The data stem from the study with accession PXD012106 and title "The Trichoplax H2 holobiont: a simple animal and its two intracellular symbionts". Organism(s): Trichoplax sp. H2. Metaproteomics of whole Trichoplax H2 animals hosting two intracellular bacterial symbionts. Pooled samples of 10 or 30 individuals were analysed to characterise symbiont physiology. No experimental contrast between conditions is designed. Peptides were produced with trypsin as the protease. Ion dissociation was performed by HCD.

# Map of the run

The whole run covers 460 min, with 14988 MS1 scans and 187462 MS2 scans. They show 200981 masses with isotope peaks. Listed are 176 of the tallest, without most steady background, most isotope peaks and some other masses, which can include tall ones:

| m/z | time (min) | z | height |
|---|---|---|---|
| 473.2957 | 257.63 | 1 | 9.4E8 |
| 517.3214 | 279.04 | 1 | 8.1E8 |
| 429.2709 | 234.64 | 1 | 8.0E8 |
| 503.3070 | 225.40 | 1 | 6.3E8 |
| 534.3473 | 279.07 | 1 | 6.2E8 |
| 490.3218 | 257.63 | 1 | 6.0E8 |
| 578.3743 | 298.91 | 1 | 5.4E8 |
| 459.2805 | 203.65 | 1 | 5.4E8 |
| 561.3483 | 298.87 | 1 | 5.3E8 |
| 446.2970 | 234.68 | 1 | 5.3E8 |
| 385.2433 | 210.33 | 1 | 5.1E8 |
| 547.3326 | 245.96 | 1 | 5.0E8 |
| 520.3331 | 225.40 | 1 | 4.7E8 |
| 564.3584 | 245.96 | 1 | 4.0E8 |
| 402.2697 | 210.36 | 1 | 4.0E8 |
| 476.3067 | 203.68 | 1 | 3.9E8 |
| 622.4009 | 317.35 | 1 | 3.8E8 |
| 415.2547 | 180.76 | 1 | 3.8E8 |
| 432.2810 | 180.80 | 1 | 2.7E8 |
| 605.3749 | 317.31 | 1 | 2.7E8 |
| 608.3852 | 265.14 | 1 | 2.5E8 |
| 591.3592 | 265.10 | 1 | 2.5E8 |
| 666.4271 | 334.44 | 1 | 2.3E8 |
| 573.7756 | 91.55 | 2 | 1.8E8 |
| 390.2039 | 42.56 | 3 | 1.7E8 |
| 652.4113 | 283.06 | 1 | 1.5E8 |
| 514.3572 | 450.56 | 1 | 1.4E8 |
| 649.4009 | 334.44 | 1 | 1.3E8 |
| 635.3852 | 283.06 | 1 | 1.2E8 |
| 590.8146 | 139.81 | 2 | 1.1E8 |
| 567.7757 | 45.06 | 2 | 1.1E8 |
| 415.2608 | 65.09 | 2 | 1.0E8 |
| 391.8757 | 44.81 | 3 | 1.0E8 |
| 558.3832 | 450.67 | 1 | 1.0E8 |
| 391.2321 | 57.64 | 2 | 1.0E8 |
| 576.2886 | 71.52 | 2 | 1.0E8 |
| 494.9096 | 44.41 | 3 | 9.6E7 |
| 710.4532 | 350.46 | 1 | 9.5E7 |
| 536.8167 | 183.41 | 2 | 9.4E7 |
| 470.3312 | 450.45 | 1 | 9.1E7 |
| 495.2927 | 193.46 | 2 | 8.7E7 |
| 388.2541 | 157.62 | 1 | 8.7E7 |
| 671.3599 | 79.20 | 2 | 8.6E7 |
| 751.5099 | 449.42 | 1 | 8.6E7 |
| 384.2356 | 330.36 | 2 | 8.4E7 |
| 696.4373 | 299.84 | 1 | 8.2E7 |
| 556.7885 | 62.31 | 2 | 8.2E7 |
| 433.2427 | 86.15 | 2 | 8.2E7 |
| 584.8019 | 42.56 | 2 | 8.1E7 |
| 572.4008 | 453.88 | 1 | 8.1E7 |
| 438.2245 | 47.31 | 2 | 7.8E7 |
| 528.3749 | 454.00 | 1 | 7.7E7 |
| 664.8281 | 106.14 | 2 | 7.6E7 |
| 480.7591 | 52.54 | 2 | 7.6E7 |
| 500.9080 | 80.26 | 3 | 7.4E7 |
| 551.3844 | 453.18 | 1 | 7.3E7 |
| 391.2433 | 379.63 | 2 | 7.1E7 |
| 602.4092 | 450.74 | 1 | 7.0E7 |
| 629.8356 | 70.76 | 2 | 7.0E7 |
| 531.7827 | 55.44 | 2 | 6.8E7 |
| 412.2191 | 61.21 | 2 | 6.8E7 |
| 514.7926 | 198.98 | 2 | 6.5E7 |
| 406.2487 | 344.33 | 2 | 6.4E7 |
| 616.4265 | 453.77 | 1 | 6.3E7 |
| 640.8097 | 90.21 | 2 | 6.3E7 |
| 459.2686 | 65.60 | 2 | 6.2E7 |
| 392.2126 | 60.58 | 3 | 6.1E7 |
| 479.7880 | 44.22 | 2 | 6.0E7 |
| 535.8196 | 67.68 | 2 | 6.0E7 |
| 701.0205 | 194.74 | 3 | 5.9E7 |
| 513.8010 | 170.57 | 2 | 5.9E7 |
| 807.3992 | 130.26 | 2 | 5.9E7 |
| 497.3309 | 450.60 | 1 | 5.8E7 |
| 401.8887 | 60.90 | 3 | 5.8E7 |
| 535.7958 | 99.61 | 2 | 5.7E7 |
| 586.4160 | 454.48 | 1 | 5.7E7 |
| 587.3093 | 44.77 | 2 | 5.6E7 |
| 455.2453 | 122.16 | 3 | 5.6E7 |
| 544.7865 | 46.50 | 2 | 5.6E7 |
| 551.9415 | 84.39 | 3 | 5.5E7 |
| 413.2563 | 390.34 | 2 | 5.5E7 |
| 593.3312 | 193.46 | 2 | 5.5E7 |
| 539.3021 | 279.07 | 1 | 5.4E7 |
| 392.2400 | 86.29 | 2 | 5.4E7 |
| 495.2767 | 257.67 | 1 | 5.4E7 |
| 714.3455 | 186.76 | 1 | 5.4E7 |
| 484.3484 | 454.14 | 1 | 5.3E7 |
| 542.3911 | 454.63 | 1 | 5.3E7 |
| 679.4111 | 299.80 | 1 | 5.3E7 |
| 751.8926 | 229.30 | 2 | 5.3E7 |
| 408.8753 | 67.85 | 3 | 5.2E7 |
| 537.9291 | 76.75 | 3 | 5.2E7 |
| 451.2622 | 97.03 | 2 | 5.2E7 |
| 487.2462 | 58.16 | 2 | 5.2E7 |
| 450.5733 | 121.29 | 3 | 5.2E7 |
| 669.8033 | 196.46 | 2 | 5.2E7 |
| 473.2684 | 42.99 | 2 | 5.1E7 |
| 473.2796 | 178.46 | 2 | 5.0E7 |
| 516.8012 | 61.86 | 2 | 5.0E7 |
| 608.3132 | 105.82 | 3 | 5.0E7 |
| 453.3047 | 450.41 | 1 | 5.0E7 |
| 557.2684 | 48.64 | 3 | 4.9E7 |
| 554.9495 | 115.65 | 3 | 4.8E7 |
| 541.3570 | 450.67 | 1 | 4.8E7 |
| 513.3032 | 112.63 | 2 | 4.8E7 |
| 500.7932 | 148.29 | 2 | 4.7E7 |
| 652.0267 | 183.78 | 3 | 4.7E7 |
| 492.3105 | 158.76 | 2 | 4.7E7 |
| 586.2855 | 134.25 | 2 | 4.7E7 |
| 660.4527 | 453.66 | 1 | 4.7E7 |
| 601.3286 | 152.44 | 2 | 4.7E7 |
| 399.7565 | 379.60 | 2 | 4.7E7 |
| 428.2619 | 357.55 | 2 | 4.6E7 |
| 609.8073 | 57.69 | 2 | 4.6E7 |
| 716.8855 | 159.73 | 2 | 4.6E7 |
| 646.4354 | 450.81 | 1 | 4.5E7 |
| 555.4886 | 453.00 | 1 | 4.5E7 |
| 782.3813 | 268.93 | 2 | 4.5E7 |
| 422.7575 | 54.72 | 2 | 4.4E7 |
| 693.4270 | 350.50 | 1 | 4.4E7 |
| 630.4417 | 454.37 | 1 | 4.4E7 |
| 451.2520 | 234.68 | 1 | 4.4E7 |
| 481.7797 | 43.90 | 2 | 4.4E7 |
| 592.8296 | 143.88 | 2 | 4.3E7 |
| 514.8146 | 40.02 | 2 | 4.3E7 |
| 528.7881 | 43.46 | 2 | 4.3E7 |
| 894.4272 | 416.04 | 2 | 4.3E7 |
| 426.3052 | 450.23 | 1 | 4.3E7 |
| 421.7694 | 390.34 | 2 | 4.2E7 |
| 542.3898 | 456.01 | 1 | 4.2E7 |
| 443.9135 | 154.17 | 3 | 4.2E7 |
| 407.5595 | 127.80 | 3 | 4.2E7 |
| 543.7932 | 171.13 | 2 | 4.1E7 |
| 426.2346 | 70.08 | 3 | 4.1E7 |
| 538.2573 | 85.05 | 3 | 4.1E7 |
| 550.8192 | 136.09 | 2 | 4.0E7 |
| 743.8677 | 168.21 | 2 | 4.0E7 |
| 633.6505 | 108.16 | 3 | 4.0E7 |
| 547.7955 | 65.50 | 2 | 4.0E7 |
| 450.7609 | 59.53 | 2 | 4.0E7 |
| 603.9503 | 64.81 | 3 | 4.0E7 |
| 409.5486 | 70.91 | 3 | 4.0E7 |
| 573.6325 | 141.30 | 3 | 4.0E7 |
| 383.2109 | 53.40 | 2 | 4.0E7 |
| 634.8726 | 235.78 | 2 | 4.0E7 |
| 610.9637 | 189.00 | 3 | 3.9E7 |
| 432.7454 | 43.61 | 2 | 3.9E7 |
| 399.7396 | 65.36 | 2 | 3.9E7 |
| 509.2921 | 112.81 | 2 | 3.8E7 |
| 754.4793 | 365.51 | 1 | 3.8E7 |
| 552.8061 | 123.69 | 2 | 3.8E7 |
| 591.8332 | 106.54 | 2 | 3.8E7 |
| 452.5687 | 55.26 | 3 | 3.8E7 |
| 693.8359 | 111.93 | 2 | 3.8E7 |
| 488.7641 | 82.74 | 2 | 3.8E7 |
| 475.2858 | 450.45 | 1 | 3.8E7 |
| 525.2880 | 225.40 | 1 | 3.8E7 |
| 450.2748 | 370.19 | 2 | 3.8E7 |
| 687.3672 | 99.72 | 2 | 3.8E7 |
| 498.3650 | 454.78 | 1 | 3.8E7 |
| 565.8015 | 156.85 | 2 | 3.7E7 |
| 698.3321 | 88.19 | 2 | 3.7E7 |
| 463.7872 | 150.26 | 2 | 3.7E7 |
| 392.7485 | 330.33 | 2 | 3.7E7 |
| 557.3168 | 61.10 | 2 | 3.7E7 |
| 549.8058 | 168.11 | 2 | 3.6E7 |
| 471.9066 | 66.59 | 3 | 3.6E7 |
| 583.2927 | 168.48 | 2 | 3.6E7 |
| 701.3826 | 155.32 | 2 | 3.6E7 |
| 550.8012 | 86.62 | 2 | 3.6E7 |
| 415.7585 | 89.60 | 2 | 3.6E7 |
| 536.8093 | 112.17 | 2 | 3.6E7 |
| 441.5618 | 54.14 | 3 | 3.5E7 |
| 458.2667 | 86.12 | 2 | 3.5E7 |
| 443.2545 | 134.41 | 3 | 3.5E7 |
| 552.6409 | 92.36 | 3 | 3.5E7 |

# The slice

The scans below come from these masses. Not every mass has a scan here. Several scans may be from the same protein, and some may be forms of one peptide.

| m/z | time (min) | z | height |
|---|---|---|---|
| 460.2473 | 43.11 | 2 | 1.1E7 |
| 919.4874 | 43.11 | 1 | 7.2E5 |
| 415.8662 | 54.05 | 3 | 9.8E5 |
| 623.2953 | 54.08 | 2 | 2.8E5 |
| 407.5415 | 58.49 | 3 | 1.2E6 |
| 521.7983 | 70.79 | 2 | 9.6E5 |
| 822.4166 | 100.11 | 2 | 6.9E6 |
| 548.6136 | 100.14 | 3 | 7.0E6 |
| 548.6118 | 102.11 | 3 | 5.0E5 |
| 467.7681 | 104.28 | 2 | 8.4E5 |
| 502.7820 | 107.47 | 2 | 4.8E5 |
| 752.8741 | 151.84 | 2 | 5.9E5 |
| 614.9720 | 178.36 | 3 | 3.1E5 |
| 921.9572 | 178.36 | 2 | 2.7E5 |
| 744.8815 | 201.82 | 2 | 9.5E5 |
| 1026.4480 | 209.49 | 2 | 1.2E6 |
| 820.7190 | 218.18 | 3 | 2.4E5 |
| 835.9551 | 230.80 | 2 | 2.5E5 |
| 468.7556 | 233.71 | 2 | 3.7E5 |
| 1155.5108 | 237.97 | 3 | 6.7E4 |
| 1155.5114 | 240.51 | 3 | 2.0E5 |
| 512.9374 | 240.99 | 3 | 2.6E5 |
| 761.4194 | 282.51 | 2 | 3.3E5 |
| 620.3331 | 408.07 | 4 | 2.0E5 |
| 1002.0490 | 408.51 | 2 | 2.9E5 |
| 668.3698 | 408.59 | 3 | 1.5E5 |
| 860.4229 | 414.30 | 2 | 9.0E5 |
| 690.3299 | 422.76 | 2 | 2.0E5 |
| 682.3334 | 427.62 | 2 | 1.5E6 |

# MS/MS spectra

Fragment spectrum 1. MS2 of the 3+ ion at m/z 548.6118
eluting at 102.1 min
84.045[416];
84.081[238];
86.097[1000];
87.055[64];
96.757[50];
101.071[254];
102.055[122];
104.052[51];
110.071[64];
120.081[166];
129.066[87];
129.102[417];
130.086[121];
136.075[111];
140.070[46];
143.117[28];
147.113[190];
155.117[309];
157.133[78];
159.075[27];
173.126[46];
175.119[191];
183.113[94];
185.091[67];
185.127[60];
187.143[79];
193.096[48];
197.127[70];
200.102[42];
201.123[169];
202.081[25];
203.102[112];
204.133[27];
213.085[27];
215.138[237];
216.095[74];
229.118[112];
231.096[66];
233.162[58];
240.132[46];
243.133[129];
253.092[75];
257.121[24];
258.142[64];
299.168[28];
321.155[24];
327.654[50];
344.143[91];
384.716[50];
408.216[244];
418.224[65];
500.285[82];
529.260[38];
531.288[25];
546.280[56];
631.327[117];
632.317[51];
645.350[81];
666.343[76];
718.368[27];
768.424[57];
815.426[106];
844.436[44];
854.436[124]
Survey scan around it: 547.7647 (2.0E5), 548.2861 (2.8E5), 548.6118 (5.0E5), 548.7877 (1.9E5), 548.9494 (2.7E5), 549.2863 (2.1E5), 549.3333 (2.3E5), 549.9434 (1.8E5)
Fragment assignments:
147.11: y(1) +K
418.22: y(4) +AAE
546.28: y(5) +Q
645.35: y(6) +V
844.44: y(8) +AQ
229.12: b(2) +VE
344.14: b(3) +D
129.10: y(1)-H2O
130.09: y(1)-NH3
258.14: y(2)-H2O
529.26: y(5)-NH3
201.12: a(2)
299.17: AQV internal
84.05: imm(E-H2O)
84.08: imm(K-NH3)
86.10: imm(L/I)
101.07: imm(Q)
102.06: imm(E)
Ranking:
1) VEDLSQQAQVQAAEK: 99%

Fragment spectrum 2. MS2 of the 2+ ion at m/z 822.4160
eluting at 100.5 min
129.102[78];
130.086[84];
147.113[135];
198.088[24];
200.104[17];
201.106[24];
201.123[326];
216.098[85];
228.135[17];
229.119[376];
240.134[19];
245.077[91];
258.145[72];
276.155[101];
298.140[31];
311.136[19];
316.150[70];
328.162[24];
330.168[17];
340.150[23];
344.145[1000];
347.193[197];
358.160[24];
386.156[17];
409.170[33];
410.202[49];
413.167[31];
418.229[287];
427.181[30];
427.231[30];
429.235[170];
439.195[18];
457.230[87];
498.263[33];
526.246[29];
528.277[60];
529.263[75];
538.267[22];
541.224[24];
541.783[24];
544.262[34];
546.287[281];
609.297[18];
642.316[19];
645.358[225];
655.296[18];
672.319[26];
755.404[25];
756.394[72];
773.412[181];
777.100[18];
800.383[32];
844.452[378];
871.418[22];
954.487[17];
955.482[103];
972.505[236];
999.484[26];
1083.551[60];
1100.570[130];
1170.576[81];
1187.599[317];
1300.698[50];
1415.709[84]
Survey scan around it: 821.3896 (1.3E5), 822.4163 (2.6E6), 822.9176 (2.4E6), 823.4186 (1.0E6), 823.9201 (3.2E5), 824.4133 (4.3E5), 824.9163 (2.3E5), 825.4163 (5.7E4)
The same neutral mass as scan 1, in a different charge state, but 2 min earlier. Shared peaks include that scan's b(2), b(3), y(1), y(4), y(5), y(6) and y(8).
Fragment assignments:
147.11: y(1) +K
276.16: y(2) +E
347.19: y(3) +A
418.23: y(4) +A
546.29: y(5) +Q
645.36: y(6) +V
773.41: y(7) +Q
844.45: y(8) +A
972.51: y(9) +Q
1100.57: y(10) +Q
1187.60: y(11) +S
1300.70: y(12) +L
1415.71: y(13) +D
229.12: b(2) +VE
344.15: b(3) +D
457.23: b(4) +L
544.26: b(5) +S
672.32: b(6) +Q
800.38: b(7) +Q
871.42: b(8) +A
999.48: b(9) +Q
129.10: y(1)-H2O
130.09: y(1)-NH3
258.15: y(2)-H2O
330.17: y(3)-NH3
528.28: y(5)-H2O
529.26: y(5)-NH3
755.40: y(7)-H2O
756.39: y(7)-NH3
955.48: y(9)-NH3
1083.55: y(10)-NH3
541.78: y(10)-H2O++
1170.58: y(11)-NH3
526.25: b(5)-H2O
655.30: b(6)-NH3
201.12: a(2)
316.15: a(3)
429.24: a(4)
198.09: SQ-H2O internal
200.10: QA internal
216.10: SQ internal
228.14: QV internal
245.08: ED internal
328.16: QQA internal
340.15: EDL-H2O internal
358.16: EDL internal
427.23: QAQV internal
Ranking:
1) VEDLSQQAQVQAAEK: 99%

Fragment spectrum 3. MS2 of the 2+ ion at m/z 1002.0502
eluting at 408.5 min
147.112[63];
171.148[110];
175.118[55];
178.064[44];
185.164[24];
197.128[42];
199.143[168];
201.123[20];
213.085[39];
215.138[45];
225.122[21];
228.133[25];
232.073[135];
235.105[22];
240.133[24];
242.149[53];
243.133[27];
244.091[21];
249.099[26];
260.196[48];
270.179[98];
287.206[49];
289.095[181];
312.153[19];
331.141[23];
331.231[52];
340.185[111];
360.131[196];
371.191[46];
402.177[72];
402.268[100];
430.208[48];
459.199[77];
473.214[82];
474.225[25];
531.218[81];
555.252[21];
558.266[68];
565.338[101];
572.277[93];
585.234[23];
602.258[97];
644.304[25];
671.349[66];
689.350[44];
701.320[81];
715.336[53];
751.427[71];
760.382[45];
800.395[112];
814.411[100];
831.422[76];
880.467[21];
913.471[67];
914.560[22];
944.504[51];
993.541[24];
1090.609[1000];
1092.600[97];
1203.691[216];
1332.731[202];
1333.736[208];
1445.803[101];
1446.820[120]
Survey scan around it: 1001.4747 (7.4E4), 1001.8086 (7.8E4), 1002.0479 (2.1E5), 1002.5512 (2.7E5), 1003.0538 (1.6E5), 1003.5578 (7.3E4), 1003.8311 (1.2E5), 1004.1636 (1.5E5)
Fragment assignments:
147.11: y(1) +K
260.20: y(2) +L
331.23: y(3) +A
402.27: y(4) +A
565.34: y(5) +Y
751.43: y(7) +SV
880.47: y(8) +E
1090.61: y(10) +PL
1203.69: y(11) +I
1332.73: y(12) +E
1445.80: y(13) +L
199.14: b(2) +VV
270.18: b(3) +A
430.21: b(4) +C[Carbamidomethyl]
558.27: b(5) +Q
671.35: b(6) +L
800.40: b(7) +E
913.47: b(8) +I
171.15: a(2)
993.54: precursor-NH3++
215.14: LE-CO internal
225.12: LE-H2O internal
232.07: AC[Carbamidomethyl] internal
235.11: YA internal
242.15: QL internal
243.13: LE internal
289.10: C[Carbamidomethyl]Q internal
331.14: VAC[Carbamidomethyl] internal
340.19: EIP internal
360.13: AC[Carbamidomethyl]Q internal
371.19: QLE internal
402.18: C[Carbamidomethyl]QL internal
459.20: VAC[Carbamidomethyl]Q internal
473.21: AC[Carbamidomethyl]QL internal
531.22: C[Carbamidomethyl]QLE internal
1333.74: y(12) M+1
Ranking:
1) VVAC[Carbamidomethyl]QLEIPLESVYAALK: 99%

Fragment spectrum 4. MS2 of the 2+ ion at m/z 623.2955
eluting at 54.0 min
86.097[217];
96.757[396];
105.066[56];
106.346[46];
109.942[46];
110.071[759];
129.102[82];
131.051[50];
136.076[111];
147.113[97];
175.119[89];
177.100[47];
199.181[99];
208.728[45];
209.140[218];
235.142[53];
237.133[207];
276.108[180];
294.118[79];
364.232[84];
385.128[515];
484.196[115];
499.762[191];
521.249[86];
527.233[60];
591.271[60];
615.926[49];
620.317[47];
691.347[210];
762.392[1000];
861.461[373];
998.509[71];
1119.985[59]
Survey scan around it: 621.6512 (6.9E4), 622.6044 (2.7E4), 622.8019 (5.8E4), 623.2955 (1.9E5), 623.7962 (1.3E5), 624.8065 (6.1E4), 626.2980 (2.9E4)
Fragment assignments:
175.12: y(1) +R
521.25: y(4) +SVC[Carbamidomethyl]
620.32: y(5) +V
762.39: y(7) +AA
861.46: y(8) +V
998.51: y(9) +H
499.76: y(9)++
385.13: b(3) +SC[Carbamidomethyl]H
484.20: b(4) +V
527.23: b(10)-H2O++
209.14: HV-CO internal
237.13: HV internal
110.07: imm(H)
Ranking:
1) SC[Carbamidomethyl]HVAAVSVC[Carbamidomethyl]R: 99%

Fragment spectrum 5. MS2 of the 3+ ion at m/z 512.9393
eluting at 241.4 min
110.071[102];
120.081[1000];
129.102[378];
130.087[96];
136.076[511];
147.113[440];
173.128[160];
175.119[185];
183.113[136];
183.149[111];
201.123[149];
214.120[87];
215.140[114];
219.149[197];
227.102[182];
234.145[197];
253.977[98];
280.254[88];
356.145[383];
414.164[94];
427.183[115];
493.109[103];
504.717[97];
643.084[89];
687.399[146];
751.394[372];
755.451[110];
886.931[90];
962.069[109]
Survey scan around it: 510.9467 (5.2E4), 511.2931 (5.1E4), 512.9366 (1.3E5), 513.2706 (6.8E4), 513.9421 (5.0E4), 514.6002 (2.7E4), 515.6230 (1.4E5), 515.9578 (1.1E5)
Fragment assignments: nothing assigned
Ranking: none found

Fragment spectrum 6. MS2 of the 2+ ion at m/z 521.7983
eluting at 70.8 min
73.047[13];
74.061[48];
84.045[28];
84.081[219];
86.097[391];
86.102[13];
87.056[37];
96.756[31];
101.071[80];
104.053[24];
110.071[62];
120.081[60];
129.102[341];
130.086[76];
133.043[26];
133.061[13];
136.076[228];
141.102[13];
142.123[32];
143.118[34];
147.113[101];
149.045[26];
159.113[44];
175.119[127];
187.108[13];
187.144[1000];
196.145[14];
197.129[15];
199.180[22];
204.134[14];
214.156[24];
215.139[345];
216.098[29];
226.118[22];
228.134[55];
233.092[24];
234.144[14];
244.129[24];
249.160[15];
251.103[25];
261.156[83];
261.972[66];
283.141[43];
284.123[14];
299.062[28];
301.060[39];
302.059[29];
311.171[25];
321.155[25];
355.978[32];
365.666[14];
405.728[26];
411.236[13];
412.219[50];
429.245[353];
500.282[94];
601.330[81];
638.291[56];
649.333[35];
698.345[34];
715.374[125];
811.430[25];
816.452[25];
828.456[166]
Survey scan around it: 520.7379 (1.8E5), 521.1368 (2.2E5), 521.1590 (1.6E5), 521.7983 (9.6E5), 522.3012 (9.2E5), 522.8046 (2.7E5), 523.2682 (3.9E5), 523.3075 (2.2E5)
Fragment assignments:
147.11: y(1) +K
261.16: y(2) +N
429.25: y(4) +PA
500.28: y(5) +A
601.33: y(6) +T
715.37: y(7) +N
828.46: y(8) +L
215.14: b(2) +TI
129.10: y(1)-H2O
130.09: y(1)-NH3
244.13: y(2)-NH3
411.24: y(4)-H2O
412.22: y(4)-NH3
698.35: y(7)-NH3
811.43: y(8)-NH3
405.73: y(8)-H2O++
197.13: b(2)-H2O
74.06: a(1)
187.14: a(2)
216.10: NT internal
228.13: LN internal
283.14: PAN internal
84.08: imm(K-NH3)
86.10: imm(L/I)
87.06: imm(N)
Ranking:
1) TILNTAPANK: 99%

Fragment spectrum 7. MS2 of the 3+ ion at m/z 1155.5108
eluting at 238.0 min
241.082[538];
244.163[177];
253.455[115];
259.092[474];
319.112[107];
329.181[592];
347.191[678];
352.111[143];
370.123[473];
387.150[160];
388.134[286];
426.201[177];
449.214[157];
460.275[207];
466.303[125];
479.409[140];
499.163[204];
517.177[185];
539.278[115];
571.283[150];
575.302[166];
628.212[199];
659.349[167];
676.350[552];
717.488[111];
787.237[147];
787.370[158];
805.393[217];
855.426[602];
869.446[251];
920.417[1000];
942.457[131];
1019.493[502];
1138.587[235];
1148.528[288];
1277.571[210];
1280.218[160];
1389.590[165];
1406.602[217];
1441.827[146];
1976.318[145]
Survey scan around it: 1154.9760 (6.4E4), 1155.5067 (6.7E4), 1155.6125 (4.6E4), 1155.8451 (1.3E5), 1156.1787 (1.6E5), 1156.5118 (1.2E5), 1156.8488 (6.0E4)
Fragment assignments:
347.19: y(3) +EAK
460.28: y(4) +I
575.30: y(5) +D
676.35: y(6) +T
805.39: y(7) +E
920.42: y(8) +D
1019.49: y(9) +V
1148.53: y(10) +E
1277.57: y(11) +E
1406.60: y(12) +E
571.28: b(7)
855.43: b(10) +ANV
942.46: b(11) +S
329.18: y(3)-H2O
1389.59: y(12)-NH3
1138.59: b(13)-H2O
241.08: EE-H2O internal
259.09: EE internal
370.12: EEE-H2O internal
387.15: QEE internal
388.13: EEE internal
517.18: EEEE internal
Ranking:
1) TAAAGQAANVSTIQEEEEEEEEEVDETDIEAK: 90%

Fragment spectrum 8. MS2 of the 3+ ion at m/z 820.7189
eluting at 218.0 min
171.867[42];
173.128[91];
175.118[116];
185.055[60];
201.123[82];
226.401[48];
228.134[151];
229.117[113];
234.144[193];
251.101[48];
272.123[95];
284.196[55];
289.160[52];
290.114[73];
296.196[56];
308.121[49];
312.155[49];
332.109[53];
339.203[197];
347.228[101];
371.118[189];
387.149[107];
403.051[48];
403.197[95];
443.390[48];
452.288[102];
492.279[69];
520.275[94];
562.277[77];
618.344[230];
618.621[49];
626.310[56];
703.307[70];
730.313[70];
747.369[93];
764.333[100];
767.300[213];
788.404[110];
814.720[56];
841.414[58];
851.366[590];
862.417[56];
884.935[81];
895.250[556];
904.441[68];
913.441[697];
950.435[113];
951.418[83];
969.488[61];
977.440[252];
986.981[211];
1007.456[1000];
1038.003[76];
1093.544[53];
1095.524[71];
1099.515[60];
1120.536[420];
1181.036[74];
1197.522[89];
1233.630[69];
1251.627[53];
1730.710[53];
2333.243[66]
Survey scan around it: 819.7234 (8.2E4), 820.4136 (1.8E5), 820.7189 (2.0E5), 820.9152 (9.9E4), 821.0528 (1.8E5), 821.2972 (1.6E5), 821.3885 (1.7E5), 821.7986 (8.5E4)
Fragment assignments:
234.14: y(2) +SK
347.23: y(3) +I
618.34: y(6) +GVD
862.42: y(8) +EN[Deamidated]
1251.63: y(11) +NFK
626.31: y(11)++
747.37: y(13)++ +IE
841.41: y(15)++ +ST
884.94: y(16)++ +S
913.44: y(17)++ +G
986.98: y(18)++ +F
1181.04: y(22)++
272.12: b(3) +VGD
387.15: b(4) +D
1120.54: y(10)-NH3
1233.63: y(11)-H2O
904.44: y(17)-H2O++
814.72: precursor-H2O+++
332.11: DDT internal
Ranking:
1) VGDDTFGSSTIENFKEN[Deamidated]GVDISK: 95%

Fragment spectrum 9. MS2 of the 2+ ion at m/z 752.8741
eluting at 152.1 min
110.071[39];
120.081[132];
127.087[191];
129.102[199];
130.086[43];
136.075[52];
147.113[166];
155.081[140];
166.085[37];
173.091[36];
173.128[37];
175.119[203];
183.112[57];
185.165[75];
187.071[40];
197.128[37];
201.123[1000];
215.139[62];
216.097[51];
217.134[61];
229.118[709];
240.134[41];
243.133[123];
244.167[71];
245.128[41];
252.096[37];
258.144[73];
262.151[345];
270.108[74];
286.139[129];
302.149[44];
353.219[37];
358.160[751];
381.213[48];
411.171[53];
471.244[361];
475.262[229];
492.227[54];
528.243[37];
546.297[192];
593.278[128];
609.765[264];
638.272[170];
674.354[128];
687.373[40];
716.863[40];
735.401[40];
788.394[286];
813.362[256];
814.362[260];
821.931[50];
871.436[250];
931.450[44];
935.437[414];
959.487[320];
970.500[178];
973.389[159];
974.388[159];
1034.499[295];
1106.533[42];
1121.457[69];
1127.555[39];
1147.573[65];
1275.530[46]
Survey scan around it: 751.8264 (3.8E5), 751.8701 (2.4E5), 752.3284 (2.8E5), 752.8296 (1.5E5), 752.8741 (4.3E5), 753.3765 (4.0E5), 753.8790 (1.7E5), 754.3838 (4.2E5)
Fragment assignments:
175.12: y(1) +R
262.15: y(2) +S
475.26: y(4) +NV
546.30: y(5) +A
674.35: y(6) +Q
788.39: y(7) +N
935.44: y(8) +M[Oxidation]
1034.50: y(9) +V
1147.57: y(10) +L
229.12: b(2) +DI
358.16: b(3) +E
471.24: b(4) +L
245.13: y(2)-NH3
871.44: y(8)-CH4SO
970.50: y(9)-CH4SO
814.36: b(7)-NH3
201.12: a(2)
215.14: IE-CO internal
243.13: IE internal
Ranking:
1) DIELVM[Oxidation]NQANVSR: 99%
Another precursor seems to contribute: LDGPFC[Carbamidomethyl]GYTSEEK (2+, m/z 751.83): y(1) 147.11, b(3) 286.14, y(4) 492.23, y(5) 593.28, y(7) 813.36, y(8) 973.39

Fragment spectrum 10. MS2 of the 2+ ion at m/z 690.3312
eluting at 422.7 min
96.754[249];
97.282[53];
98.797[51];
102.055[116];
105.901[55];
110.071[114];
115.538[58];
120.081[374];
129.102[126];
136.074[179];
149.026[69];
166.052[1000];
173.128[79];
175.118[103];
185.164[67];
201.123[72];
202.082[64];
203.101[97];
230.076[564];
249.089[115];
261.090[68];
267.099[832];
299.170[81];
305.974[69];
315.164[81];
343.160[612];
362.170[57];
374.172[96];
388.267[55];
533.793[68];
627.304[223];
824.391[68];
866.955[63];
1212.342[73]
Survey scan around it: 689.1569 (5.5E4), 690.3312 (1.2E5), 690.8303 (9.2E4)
Fragment assignments:
166.05: y(1) +M[Oxidation]
267.10: y(2) +T
824.39: y(7)
230.08: b(2) +ND
343.16: b(3) +I
627.30: b(6) +VNA
203.10: y(2)-CH4SO
249.09: y(2)-H2O
362.17: y(3)-H2O
202.08: a(2)
315.16: a(3)
261.09: ME internal
299.17: NAI internal
374.17: IME internal
102.06: imm(E)
Ranking:
1) NDIVNAIMELTM[Oxidation]: 99%

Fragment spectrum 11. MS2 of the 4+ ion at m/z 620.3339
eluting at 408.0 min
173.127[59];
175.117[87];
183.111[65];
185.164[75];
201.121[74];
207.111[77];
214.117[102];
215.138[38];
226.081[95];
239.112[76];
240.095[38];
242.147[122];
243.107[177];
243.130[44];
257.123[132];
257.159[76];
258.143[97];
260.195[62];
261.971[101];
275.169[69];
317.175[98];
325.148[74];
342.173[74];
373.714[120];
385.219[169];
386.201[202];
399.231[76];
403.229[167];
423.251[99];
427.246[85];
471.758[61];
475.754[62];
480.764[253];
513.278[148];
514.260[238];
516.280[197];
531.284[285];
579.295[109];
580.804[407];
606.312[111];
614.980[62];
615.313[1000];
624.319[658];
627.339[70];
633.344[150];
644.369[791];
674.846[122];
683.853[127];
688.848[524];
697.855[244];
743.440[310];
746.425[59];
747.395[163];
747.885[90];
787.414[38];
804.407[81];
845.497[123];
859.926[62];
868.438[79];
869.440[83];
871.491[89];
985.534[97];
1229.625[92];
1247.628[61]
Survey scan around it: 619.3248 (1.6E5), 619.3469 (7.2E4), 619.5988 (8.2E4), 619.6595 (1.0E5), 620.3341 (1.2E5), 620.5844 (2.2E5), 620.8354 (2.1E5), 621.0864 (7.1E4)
Fragment assignments:
275.17: y(2) +QK
403.23: y(3) +Q
531.28: y(4) +Q
644.37: y(5) +I
743.44: y(6) +V
871.49: y(7) +Q
985.53: y(8) +N
243.13: b(2) +EL
399.23: b(3) +R
633.34: b(5) +PH
317.18: b(5)++
746.43: b(6) +L
373.71: b(6)++
845.50: b(7) +V
423.25: b(7)++
480.76: b(8)++ +D
516.28: b(9)++ +A
580.80: b(10)++ +E
1247.63: b(11) +S
624.32: b(11)++
697.86: b(12)++ +F
747.40: b(13)++ +V
804.41: b(14)++ +N
868.44: b(15)++ +Q
579.30: b(15)+++
257.16: y(2)-H2O
258.14: y(2)-NH3
385.22: y(3)-H2O
386.20: y(3)-NH3
513.28: y(4)-H2O
514.26: y(4)-NH3
627.34: y(5)-NH3
471.76: b(8)-H2O++
1229.63: b(11)-H2O
615.31: b(11)-H2O++
688.85: b(12)-H2O++
859.93: b(15)-NH3++
215.14: a(2)
214.12: VN internal
242.15: IQ internal
243.11: NQ internal
257.12: QQ internal
342.17: VNQ internal
Ranking:
1) ELRPHLVDAESFVNQVIQQQK: 99%

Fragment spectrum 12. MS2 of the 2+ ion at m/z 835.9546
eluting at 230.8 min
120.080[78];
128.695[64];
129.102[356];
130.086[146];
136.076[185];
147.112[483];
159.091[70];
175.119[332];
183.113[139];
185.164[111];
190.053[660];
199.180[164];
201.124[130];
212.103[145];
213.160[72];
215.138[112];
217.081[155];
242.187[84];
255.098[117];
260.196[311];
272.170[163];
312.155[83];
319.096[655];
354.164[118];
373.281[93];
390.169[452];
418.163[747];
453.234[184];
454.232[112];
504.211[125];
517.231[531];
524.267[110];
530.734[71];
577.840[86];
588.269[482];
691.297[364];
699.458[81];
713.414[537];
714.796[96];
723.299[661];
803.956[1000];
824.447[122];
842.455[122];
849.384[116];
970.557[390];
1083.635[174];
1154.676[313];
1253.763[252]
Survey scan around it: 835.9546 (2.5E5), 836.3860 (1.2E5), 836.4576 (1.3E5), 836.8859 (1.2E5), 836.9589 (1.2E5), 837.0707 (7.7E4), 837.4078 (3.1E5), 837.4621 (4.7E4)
Fragment assignments:
147.11: y(1) +K
260.20: y(2) +I
373.28: y(3) +I
713.41: y(6) +PQD
842.46: y(7) +E
970.56: y(8) +K
1083.64: y(9) +I
1154.68: y(10) +A
577.84: y(10)++
190.05: b(1) +[Acetyl]-M[Oxidation]
319.10: b(2) +E
418.16: b(3) +V
517.23: b(4) +V
588.27: b(5) +A
129.10: y(1)-H2O
130.09: y(1)-NH3
242.19: y(2)-H2O
824.45: y(7)-H2O
255.10: b(2)-CH4SO
354.16: b(3)-CH4SO
453.23: b(4)-CH4SO
524.27: b(5)-CH4SO
390.17: a(3)
803.96: precursor-CH4SO++
Ranking:
1) [Acetyl]-M[Oxidation]EVVAIKEPQDIIK: 99%

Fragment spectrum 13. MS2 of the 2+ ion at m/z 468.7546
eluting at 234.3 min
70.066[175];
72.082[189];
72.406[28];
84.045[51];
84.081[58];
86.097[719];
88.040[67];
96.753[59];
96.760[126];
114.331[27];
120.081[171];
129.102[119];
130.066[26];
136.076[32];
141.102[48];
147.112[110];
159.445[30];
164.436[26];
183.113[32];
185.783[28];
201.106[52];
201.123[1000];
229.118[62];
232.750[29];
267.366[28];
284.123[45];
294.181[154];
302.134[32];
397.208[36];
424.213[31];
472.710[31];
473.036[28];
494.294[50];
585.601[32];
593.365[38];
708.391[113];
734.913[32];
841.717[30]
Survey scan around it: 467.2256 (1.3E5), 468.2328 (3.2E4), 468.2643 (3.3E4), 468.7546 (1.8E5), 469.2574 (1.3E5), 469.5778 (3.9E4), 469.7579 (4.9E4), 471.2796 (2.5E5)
Fragment assignments:
147.11: y(1) +K
294.18: y(2) +F
494.29: y(4) +SI
593.37: y(5) +V
708.39: y(6) +D
229.12: b(2) +DL
129.10: y(1)-H2O
88.04: a(1)
201.12: a(2)
284.12: DVS-H2O internal
302.13: DVS internal
72.08: imm(V)
84.08: imm(K-NH3)
86.10: imm(L/I)
120.08: imm(F)
Ranking:
1) DLDVSIFK: 98%

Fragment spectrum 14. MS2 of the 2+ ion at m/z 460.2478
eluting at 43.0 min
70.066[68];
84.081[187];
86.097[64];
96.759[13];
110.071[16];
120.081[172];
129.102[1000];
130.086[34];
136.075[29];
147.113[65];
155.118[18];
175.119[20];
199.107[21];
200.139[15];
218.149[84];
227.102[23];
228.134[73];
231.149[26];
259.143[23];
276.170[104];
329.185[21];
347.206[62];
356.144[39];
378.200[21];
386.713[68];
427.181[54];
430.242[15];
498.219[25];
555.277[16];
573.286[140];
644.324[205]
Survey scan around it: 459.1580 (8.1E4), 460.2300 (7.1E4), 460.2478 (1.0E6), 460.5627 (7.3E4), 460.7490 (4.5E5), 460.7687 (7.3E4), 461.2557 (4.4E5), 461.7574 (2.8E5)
Fragment assignments:
147.11: y(1) +K
218.15: y(2) +A
573.29: y(5) +PEE
644.32: y(6) +A
386.71: y(7)++ +K
276.17: b(2) +FK
347.21: b(3) +A
129.10: y(1)-H2O
130.09: y(1)-NH3
200.14: y(2)-H2O
329.19: y(3)-H2O
555.28: y(5)-H2O
378.20: y(7)-NH3++
259.14: b(2)-NH3
356.14: PEE internal
427.18: APEE internal
70.07: imm(P)
84.08: imm(K-NH3)
120.08: imm(F)
Ranking:
1) FKAPEEAK: 99%

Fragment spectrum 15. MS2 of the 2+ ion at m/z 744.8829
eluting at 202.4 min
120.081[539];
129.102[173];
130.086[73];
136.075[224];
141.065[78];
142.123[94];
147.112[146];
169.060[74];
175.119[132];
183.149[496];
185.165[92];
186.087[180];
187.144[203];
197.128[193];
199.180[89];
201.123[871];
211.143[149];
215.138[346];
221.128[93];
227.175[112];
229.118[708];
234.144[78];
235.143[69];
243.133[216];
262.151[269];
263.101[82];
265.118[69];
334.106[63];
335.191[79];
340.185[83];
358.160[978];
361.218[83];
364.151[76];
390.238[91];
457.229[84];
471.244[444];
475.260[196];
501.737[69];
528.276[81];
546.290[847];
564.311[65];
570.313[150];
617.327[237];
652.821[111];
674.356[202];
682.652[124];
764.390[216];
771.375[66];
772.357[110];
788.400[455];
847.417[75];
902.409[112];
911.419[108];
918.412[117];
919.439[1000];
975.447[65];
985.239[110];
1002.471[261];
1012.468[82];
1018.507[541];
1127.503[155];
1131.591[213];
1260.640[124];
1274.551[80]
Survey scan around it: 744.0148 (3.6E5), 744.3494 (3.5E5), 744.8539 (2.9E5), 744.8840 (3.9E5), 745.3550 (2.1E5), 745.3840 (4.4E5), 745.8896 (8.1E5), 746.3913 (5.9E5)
Relative to scan 9, this peptide measures about 15.98 Da lighter. The peaks in common include scan 9's b(2), b(3), b(4), y(1), y(2), y(4), y(6) and y(7). Shifted by that mass: that scan's y(8) to 919.44, y(9) to 1018.51, y(10) to 1131.59.
Fragment assignments:
175.12: y(1) +R
262.15: y(2) +S
361.22: y(3) +V
475.26: y(4) +N
674.36: y(6) +QA
788.40: y(7) +N
919.44: y(8) +M
1018.51: y(9) +V
1131.59: y(10) +L
1260.64: y(11) +E
229.12: b(2) +DI
358.16: b(3) +E
471.24: b(4) +L
570.31: b(5) +V
771.38: y(7)-NH3
902.41: y(8)-NH3
201.12: a(2)
186.09: AN internal
243.13: IE internal
Ranking:
1) DIELVMNQANVSR: 90%
Another precursor seems to contribute: LTFDTM[Oxidation]FAPNTSK (2+, m/z 744.85): y(1) 147.11, b(2) 215.14, y(2) 234.14, y(3) 335.19, y(5) 546.29, y(6) 617.33, y(7) 764.39, y(9) 1012.47, y(10) 1127.50

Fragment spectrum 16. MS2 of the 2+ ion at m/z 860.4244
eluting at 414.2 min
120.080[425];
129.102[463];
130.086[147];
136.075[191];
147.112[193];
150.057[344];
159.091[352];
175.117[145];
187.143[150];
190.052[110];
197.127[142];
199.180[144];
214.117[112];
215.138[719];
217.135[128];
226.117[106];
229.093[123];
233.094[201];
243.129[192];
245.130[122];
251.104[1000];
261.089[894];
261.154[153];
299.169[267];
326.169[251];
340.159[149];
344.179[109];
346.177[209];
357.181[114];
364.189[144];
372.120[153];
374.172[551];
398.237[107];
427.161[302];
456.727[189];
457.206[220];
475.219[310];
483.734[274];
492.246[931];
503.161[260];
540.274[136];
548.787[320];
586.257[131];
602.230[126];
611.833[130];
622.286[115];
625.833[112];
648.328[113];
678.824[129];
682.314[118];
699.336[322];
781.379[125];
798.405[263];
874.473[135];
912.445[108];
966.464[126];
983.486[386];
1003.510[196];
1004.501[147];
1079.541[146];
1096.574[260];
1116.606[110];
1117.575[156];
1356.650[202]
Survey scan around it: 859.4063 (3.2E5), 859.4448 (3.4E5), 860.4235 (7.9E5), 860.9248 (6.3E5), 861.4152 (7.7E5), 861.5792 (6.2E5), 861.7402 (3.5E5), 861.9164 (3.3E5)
Fragment assignments:
150.06: y(1) +M
251.10: y(2) +T
364.19: y(3) +L
229.09: b(2) +NN
357.18: b(3) +K
586.26: b(5) +ND
699.34: b(6) +I
798.41: b(7) +V
912.45: b(8) +N
456.73: b(8)++
983.49: b(9) +A
492.25: b(9)++
1096.57: b(10) +I
548.79: b(10)++
1356.65: b(12) +ME
678.82: b(12)++
233.09: y(2)-H2O
346.18: y(3)-H2O
475.22: y(4)-H2O
340.16: b(3)-NH3
682.31: b(6)-NH3
781.38: b(7)-NH3
966.46: b(9)-NH3
483.73: b(9)-NH3++
1079.54: b(10)-NH3
540.27: b(10)-NH3++
187.14: LT-CO internal
197.13: LT-H2O internal
214.12: VN internal
215.14: LT internal
217.14: IM-CO internal
245.13: IM internal
261.09: ME internal
299.17: NAI internal
326.17: ELT-H2O internal
344.18: ELT internal
374.17: IME internal
398.24: IVNA internal
Ranking:
1) NNKNDIVNAIMELTM: 99%

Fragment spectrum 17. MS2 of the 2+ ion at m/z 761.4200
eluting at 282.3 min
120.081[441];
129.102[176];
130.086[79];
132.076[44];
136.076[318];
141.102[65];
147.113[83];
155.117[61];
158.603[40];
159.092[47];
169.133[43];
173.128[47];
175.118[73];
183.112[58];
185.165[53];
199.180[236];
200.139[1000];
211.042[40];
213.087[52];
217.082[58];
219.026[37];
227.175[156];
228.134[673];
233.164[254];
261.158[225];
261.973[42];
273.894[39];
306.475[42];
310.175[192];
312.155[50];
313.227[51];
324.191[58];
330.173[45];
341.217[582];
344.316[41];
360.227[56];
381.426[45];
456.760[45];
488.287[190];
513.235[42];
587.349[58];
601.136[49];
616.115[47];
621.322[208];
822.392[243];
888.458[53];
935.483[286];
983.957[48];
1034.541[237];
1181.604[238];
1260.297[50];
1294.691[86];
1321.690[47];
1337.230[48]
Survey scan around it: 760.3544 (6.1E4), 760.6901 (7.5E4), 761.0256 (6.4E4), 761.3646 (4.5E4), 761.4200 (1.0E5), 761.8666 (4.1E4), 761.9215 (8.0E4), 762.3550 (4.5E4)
Fragment assignments:
147.11: y(1) +K
310.18: y(2) +Y
621.32: y(5) +PDV
822.39: y(7) +SN
935.48: y(8) +I
1034.54: y(9) +V
1181.60: y(10) +F
1294.69: y(11) +L
228.13: b(2) +NI
341.22: b(3) +L
488.29: b(4) +F
587.35: b(5) +V
129.10: y(1)-H2O
130.09: y(1)-NH3
324.19: b(3)-NH3
200.14: a(2)
313.23: a(3)
199.18: IL-CO internal
213.09: PD internal
227.18: IL internal
233.16: LF-CO internal
261.16: LF internal
312.16: PDV internal
360.23: LFV internal
120.08: imm(F)
136.08: imm(Y)
Ranking:
1) NILFVISNPDVYK: 99%

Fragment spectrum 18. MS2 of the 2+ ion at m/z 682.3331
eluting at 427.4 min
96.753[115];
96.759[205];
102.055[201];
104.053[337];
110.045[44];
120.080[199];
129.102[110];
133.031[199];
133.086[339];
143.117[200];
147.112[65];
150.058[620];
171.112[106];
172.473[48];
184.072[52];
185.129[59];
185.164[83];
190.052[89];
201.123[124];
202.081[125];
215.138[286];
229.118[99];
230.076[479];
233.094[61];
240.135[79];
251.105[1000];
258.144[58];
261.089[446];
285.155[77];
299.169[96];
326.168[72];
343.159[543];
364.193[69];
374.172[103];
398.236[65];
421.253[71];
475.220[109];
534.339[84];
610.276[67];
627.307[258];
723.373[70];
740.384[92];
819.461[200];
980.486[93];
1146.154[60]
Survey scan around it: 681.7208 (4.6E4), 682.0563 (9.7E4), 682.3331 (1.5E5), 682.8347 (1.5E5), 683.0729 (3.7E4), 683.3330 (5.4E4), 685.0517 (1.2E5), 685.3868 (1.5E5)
Against scan 10, the neutral mass is about 16.00 Da lighter. The peaks in common include that scan's b(2), b(3) and b(6). Moved by the same mass: that scan's y(1) to 150.06, y(2) to 251.11.
Fragment assignments:
150.06: y(1) +M
251.11: y(2) +T
230.08: b(2) +ND
343.16: b(3) +I
627.31: b(6) +VNA
740.38: b(7) +I
233.09: y(2)-H2O
475.22: y(4)-H2O
610.28: b(6)-NH3
202.08: a(2)
185.13: AI internal
201.12: DI-CO internal
215.14: LT internal
229.12: DI internal
261.09: ME internal
285.16: VNA internal
299.17: NAI internal
374.17: IME internal
398.24: IVNA internal
102.06: imm(E)
104.05: imm(M)
Ranking:
1) NDIVNAIMELTM: 99%

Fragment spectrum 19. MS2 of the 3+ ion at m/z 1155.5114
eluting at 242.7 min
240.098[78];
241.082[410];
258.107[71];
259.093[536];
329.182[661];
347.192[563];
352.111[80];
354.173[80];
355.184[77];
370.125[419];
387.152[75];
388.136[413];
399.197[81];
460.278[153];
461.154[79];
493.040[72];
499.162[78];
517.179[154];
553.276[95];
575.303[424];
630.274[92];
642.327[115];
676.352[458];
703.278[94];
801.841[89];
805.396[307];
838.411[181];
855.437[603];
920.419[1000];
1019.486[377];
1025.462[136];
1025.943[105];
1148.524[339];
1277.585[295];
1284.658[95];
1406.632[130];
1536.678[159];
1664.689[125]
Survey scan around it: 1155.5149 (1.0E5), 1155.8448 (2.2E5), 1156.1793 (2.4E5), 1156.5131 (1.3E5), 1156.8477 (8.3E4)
The same precursor as scan 7, but 5 min later. The peaks in common include scan 7's y(5), y(6), y(7), y(8), y(9), y(10), y(11) and y(12).
Fragment assignments:
347.19: y(3) +EAK
460.28: y(4) +I
575.30: y(5) +D
676.35: y(6) +T
805.40: y(7) +E
920.42: y(8) +D
1019.49: y(9) +V
1148.52: y(10) +E
1277.59: y(11) +E
1406.63: y(12) +E
1664.69: y(14) +EE
642.33: b(8)
855.44: b(10) +NV
1284.66: b(14)
329.18: y(3)-H2O
630.27: y(11)-H2O++
354.17: b(5)-H2O
553.28: b(7)-H2O
838.41: b(10)-NH3
240.10: QE-H2O internal
241.08: EE-H2O internal
258.11: QE internal
259.09: EE internal
370.13: EEE-H2O internal
387.15: QEE internal
388.14: EEE internal
461.15: DETD internal
517.18: EEEE internal
Ranking:
1) TAAAGQAANVSTIQEEEEEEEEEVDETDIEAK: 90%

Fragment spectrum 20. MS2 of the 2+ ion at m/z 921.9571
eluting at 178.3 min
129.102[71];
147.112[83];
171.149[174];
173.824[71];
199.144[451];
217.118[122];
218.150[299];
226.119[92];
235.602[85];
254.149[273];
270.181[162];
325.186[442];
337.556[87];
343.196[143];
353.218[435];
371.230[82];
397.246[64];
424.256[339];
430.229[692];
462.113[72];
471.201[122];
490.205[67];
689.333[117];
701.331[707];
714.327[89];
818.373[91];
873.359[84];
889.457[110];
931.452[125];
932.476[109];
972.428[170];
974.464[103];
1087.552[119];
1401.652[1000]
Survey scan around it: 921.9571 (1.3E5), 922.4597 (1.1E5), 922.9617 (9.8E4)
Fragment assignments:
147.11: y(1) +K
218.15: y(2) +A
430.23: y(4) +PD
689.33: y(6) +C[Carbamidomethyl]V
818.37: y(7) +E
931.45: y(8) +I
1087.55: y(10) +GV
1401.65: y(13) +PGC[Carbamidomethyl]
701.33: y(13)++
199.14: b(2) +VV
270.18: b(3) +A
371.23: b(4) +T
129.10: y(1)-H2O
353.22: b(4)-H2O
424.26: b(5)-H2O
171.15: a(2)
226.12: APG internal
343.20: VATA internal
471.20: PGC[Carbamidomethyl]GV internal
Ranking:
1) VVATAPGC[Carbamidomethyl]GVIEC[Carbamidomethyl]VPDAK: 99%

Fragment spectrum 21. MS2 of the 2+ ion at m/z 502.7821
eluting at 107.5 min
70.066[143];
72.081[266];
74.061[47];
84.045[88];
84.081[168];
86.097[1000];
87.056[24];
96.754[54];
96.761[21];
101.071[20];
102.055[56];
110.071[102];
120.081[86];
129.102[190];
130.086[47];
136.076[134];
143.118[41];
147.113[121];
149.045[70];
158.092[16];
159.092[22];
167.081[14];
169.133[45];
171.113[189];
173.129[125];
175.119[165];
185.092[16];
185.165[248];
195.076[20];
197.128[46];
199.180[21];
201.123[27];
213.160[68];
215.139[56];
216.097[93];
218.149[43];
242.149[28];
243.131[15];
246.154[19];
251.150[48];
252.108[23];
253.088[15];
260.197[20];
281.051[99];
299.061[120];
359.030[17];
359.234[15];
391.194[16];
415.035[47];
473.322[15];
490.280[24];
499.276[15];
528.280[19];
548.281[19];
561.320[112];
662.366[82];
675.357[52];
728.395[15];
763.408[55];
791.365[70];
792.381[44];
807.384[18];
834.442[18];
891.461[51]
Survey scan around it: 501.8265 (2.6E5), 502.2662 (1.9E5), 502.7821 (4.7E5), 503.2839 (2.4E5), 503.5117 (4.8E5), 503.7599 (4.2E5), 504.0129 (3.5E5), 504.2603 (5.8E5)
Fragment assignments:
175.12: y(1) +R
246.15: y(2) +A
359.23: y(3) +I
490.28: y(4) +M
561.32: y(5) +A
662.37: y(6) +T
763.41: y(7) +T
834.44: y(8) +A
891.46: y(9) +G
171.11: b(2) +LG
242.15: b(3) +A
158.09: y(1)-NH3
143.12: a(2)
74.06: imm(T)
86.10: imm(L/I)
Ranking:
1) LGATTAMIAR: 99%

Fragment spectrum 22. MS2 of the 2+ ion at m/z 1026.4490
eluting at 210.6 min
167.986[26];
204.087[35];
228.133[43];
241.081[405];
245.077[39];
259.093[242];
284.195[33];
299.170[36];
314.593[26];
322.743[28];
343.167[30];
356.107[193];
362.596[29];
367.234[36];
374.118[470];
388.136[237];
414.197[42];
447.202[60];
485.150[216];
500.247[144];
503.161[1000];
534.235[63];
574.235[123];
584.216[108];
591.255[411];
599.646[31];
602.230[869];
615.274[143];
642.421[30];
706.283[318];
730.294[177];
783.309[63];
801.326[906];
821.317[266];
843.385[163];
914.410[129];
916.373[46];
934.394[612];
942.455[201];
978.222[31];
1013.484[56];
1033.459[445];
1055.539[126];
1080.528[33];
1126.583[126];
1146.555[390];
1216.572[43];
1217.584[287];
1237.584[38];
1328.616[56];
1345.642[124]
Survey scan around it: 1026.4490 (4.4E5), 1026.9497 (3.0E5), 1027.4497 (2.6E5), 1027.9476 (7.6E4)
Fragment assignments: nothing assigned
Ranking: none found

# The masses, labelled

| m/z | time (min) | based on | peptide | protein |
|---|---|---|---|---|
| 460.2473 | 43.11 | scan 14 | FKAPEEAK | NAC-A/B domain-containing protein (B3S8H1) |
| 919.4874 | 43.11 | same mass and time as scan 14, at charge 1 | FKAPEEAK | NAC-A/B domain-containing protein (B3S8H1) |
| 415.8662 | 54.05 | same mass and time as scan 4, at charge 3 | SC[Carbamidomethyl]HVAAVSVC[Carbamidomethyl]R | Ribokinase (B3S6D9) |
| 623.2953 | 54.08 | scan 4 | SC[Carbamidomethyl]HVAAVSVC[Carbamidomethyl]R | Ribokinase (B3S6D9) |
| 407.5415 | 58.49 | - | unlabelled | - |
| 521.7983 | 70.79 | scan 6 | TILNTAPANK | Ribokinase (B3S6D9) |
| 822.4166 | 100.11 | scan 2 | VEDLSQQAQVQAAEK | NAC-A/B domain-containing protein (B3S8H1) |
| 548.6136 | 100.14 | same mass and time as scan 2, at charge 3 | VEDLSQQAQVQAAEK | NAC-A/B domain-containing protein (B3S8H1) |
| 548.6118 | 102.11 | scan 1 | VEDLSQQAQVQAAEK | NAC-A/B domain-containing protein (B3S8H1) |
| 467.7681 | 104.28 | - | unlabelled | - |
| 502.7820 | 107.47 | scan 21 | LGATTAMIAR | Ribokinase (B3S6D9) |
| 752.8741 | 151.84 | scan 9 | DIELVM[Oxidation]NQANVSR | NAC-A/B domain-containing protein (B3S8H1) |
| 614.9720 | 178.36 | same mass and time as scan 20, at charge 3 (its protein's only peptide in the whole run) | VVATAPGC[Carbamidomethyl]GVIEC[Carbamidomethyl]VPDAK | 1-phosphatidylinositol 4-kinase (B3RTP4) (rests on one peptide) |
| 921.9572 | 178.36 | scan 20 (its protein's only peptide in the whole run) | VVATAPGC[Carbamidomethyl]GVIEC[Carbamidomethyl]VPDAK | 1-phosphatidylinositol 4-kinase (B3RTP4) (rests on one peptide) |
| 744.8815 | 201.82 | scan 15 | DIELVMNQANVSR | NAC-A/B domain-containing protein (B3S8H1) |
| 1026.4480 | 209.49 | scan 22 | unlabelled | - |
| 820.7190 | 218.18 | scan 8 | VGDDTFGSSTIENFKEN[Deamidated]GVDISK | Ribokinase (B3S6D9) |
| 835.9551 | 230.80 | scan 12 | [Acetyl]-M[Oxidation]EVVAIKEPQDIIK | N-acetyltransferase domain-containing protein (B3RPY4) |
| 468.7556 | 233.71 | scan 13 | DLDVSIFK | Ribokinase (B3S6D9) |
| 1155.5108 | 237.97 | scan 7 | TAAAGQAANVSTIQEEEEEEEEEVDETDIEAK | NAC-A/B domain-containing protein (B3S8H1) |
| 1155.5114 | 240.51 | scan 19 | TAAAGQAANVSTIQEEEEEEEEEVDETDIEAK | NAC-A/B domain-containing protein (B3S8H1) |
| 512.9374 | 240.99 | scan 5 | unlabelled | - |
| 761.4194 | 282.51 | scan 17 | NILFVISNPDVYK | NAC-A/B domain-containing protein (B3S8H1) |
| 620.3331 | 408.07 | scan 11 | ELRPHLVDAESFVNQVIQQQK | N-acetyltransferase domain-containing protein (B3RPY4) |
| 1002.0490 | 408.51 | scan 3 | VVAC[Carbamidomethyl]QLEIPLESVYAALK | Ribokinase (B3S6D9) |
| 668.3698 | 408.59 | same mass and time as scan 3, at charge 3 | VVAC[Carbamidomethyl]QLEIPLESVYAALK | Ribokinase (B3S6D9) |
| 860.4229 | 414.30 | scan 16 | NNKNDIVNAIMELTM | NAC-A/B domain-containing protein (B3S8H1) |
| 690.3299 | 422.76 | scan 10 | NDIVNAIMELTM[Oxidation] | NAC-A/B domain-containing protein (B3S8H1) |
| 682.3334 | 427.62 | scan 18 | NDIVNAIMELTM | NAC-A/B domain-containing protein (B3S8H1) |

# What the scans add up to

- Scans 1, 2, 7, 9, 10, 14, 15, 16, 17, 18 and 19: 7 peptides of NAC-A/B domain-containing protein (TRIADDRAFT_38286, B3S8H1, Trichoplax adhaerens). These scans cover residues 87-99, 114-181 and 190-204 of its 204 residues.
- Scans 3, 4, 6, 8, 13 and 21: 6 peptides of Ribokinase (TRIADDRAFT_38171, B3S6D9, Trichoplax adhaerens). These scans cover residues 39-71, 122-139, 148-165 and 268-278 of its 297 residues.
- Scans 11 and 12: 2 peptides of N-acetyltransferase domain-containing protein (TRIADDRAFT_53711, B3RPY4, Trichoplax adhaerens). These scans cover residues 1-14 and 21-41 of its 143 residues.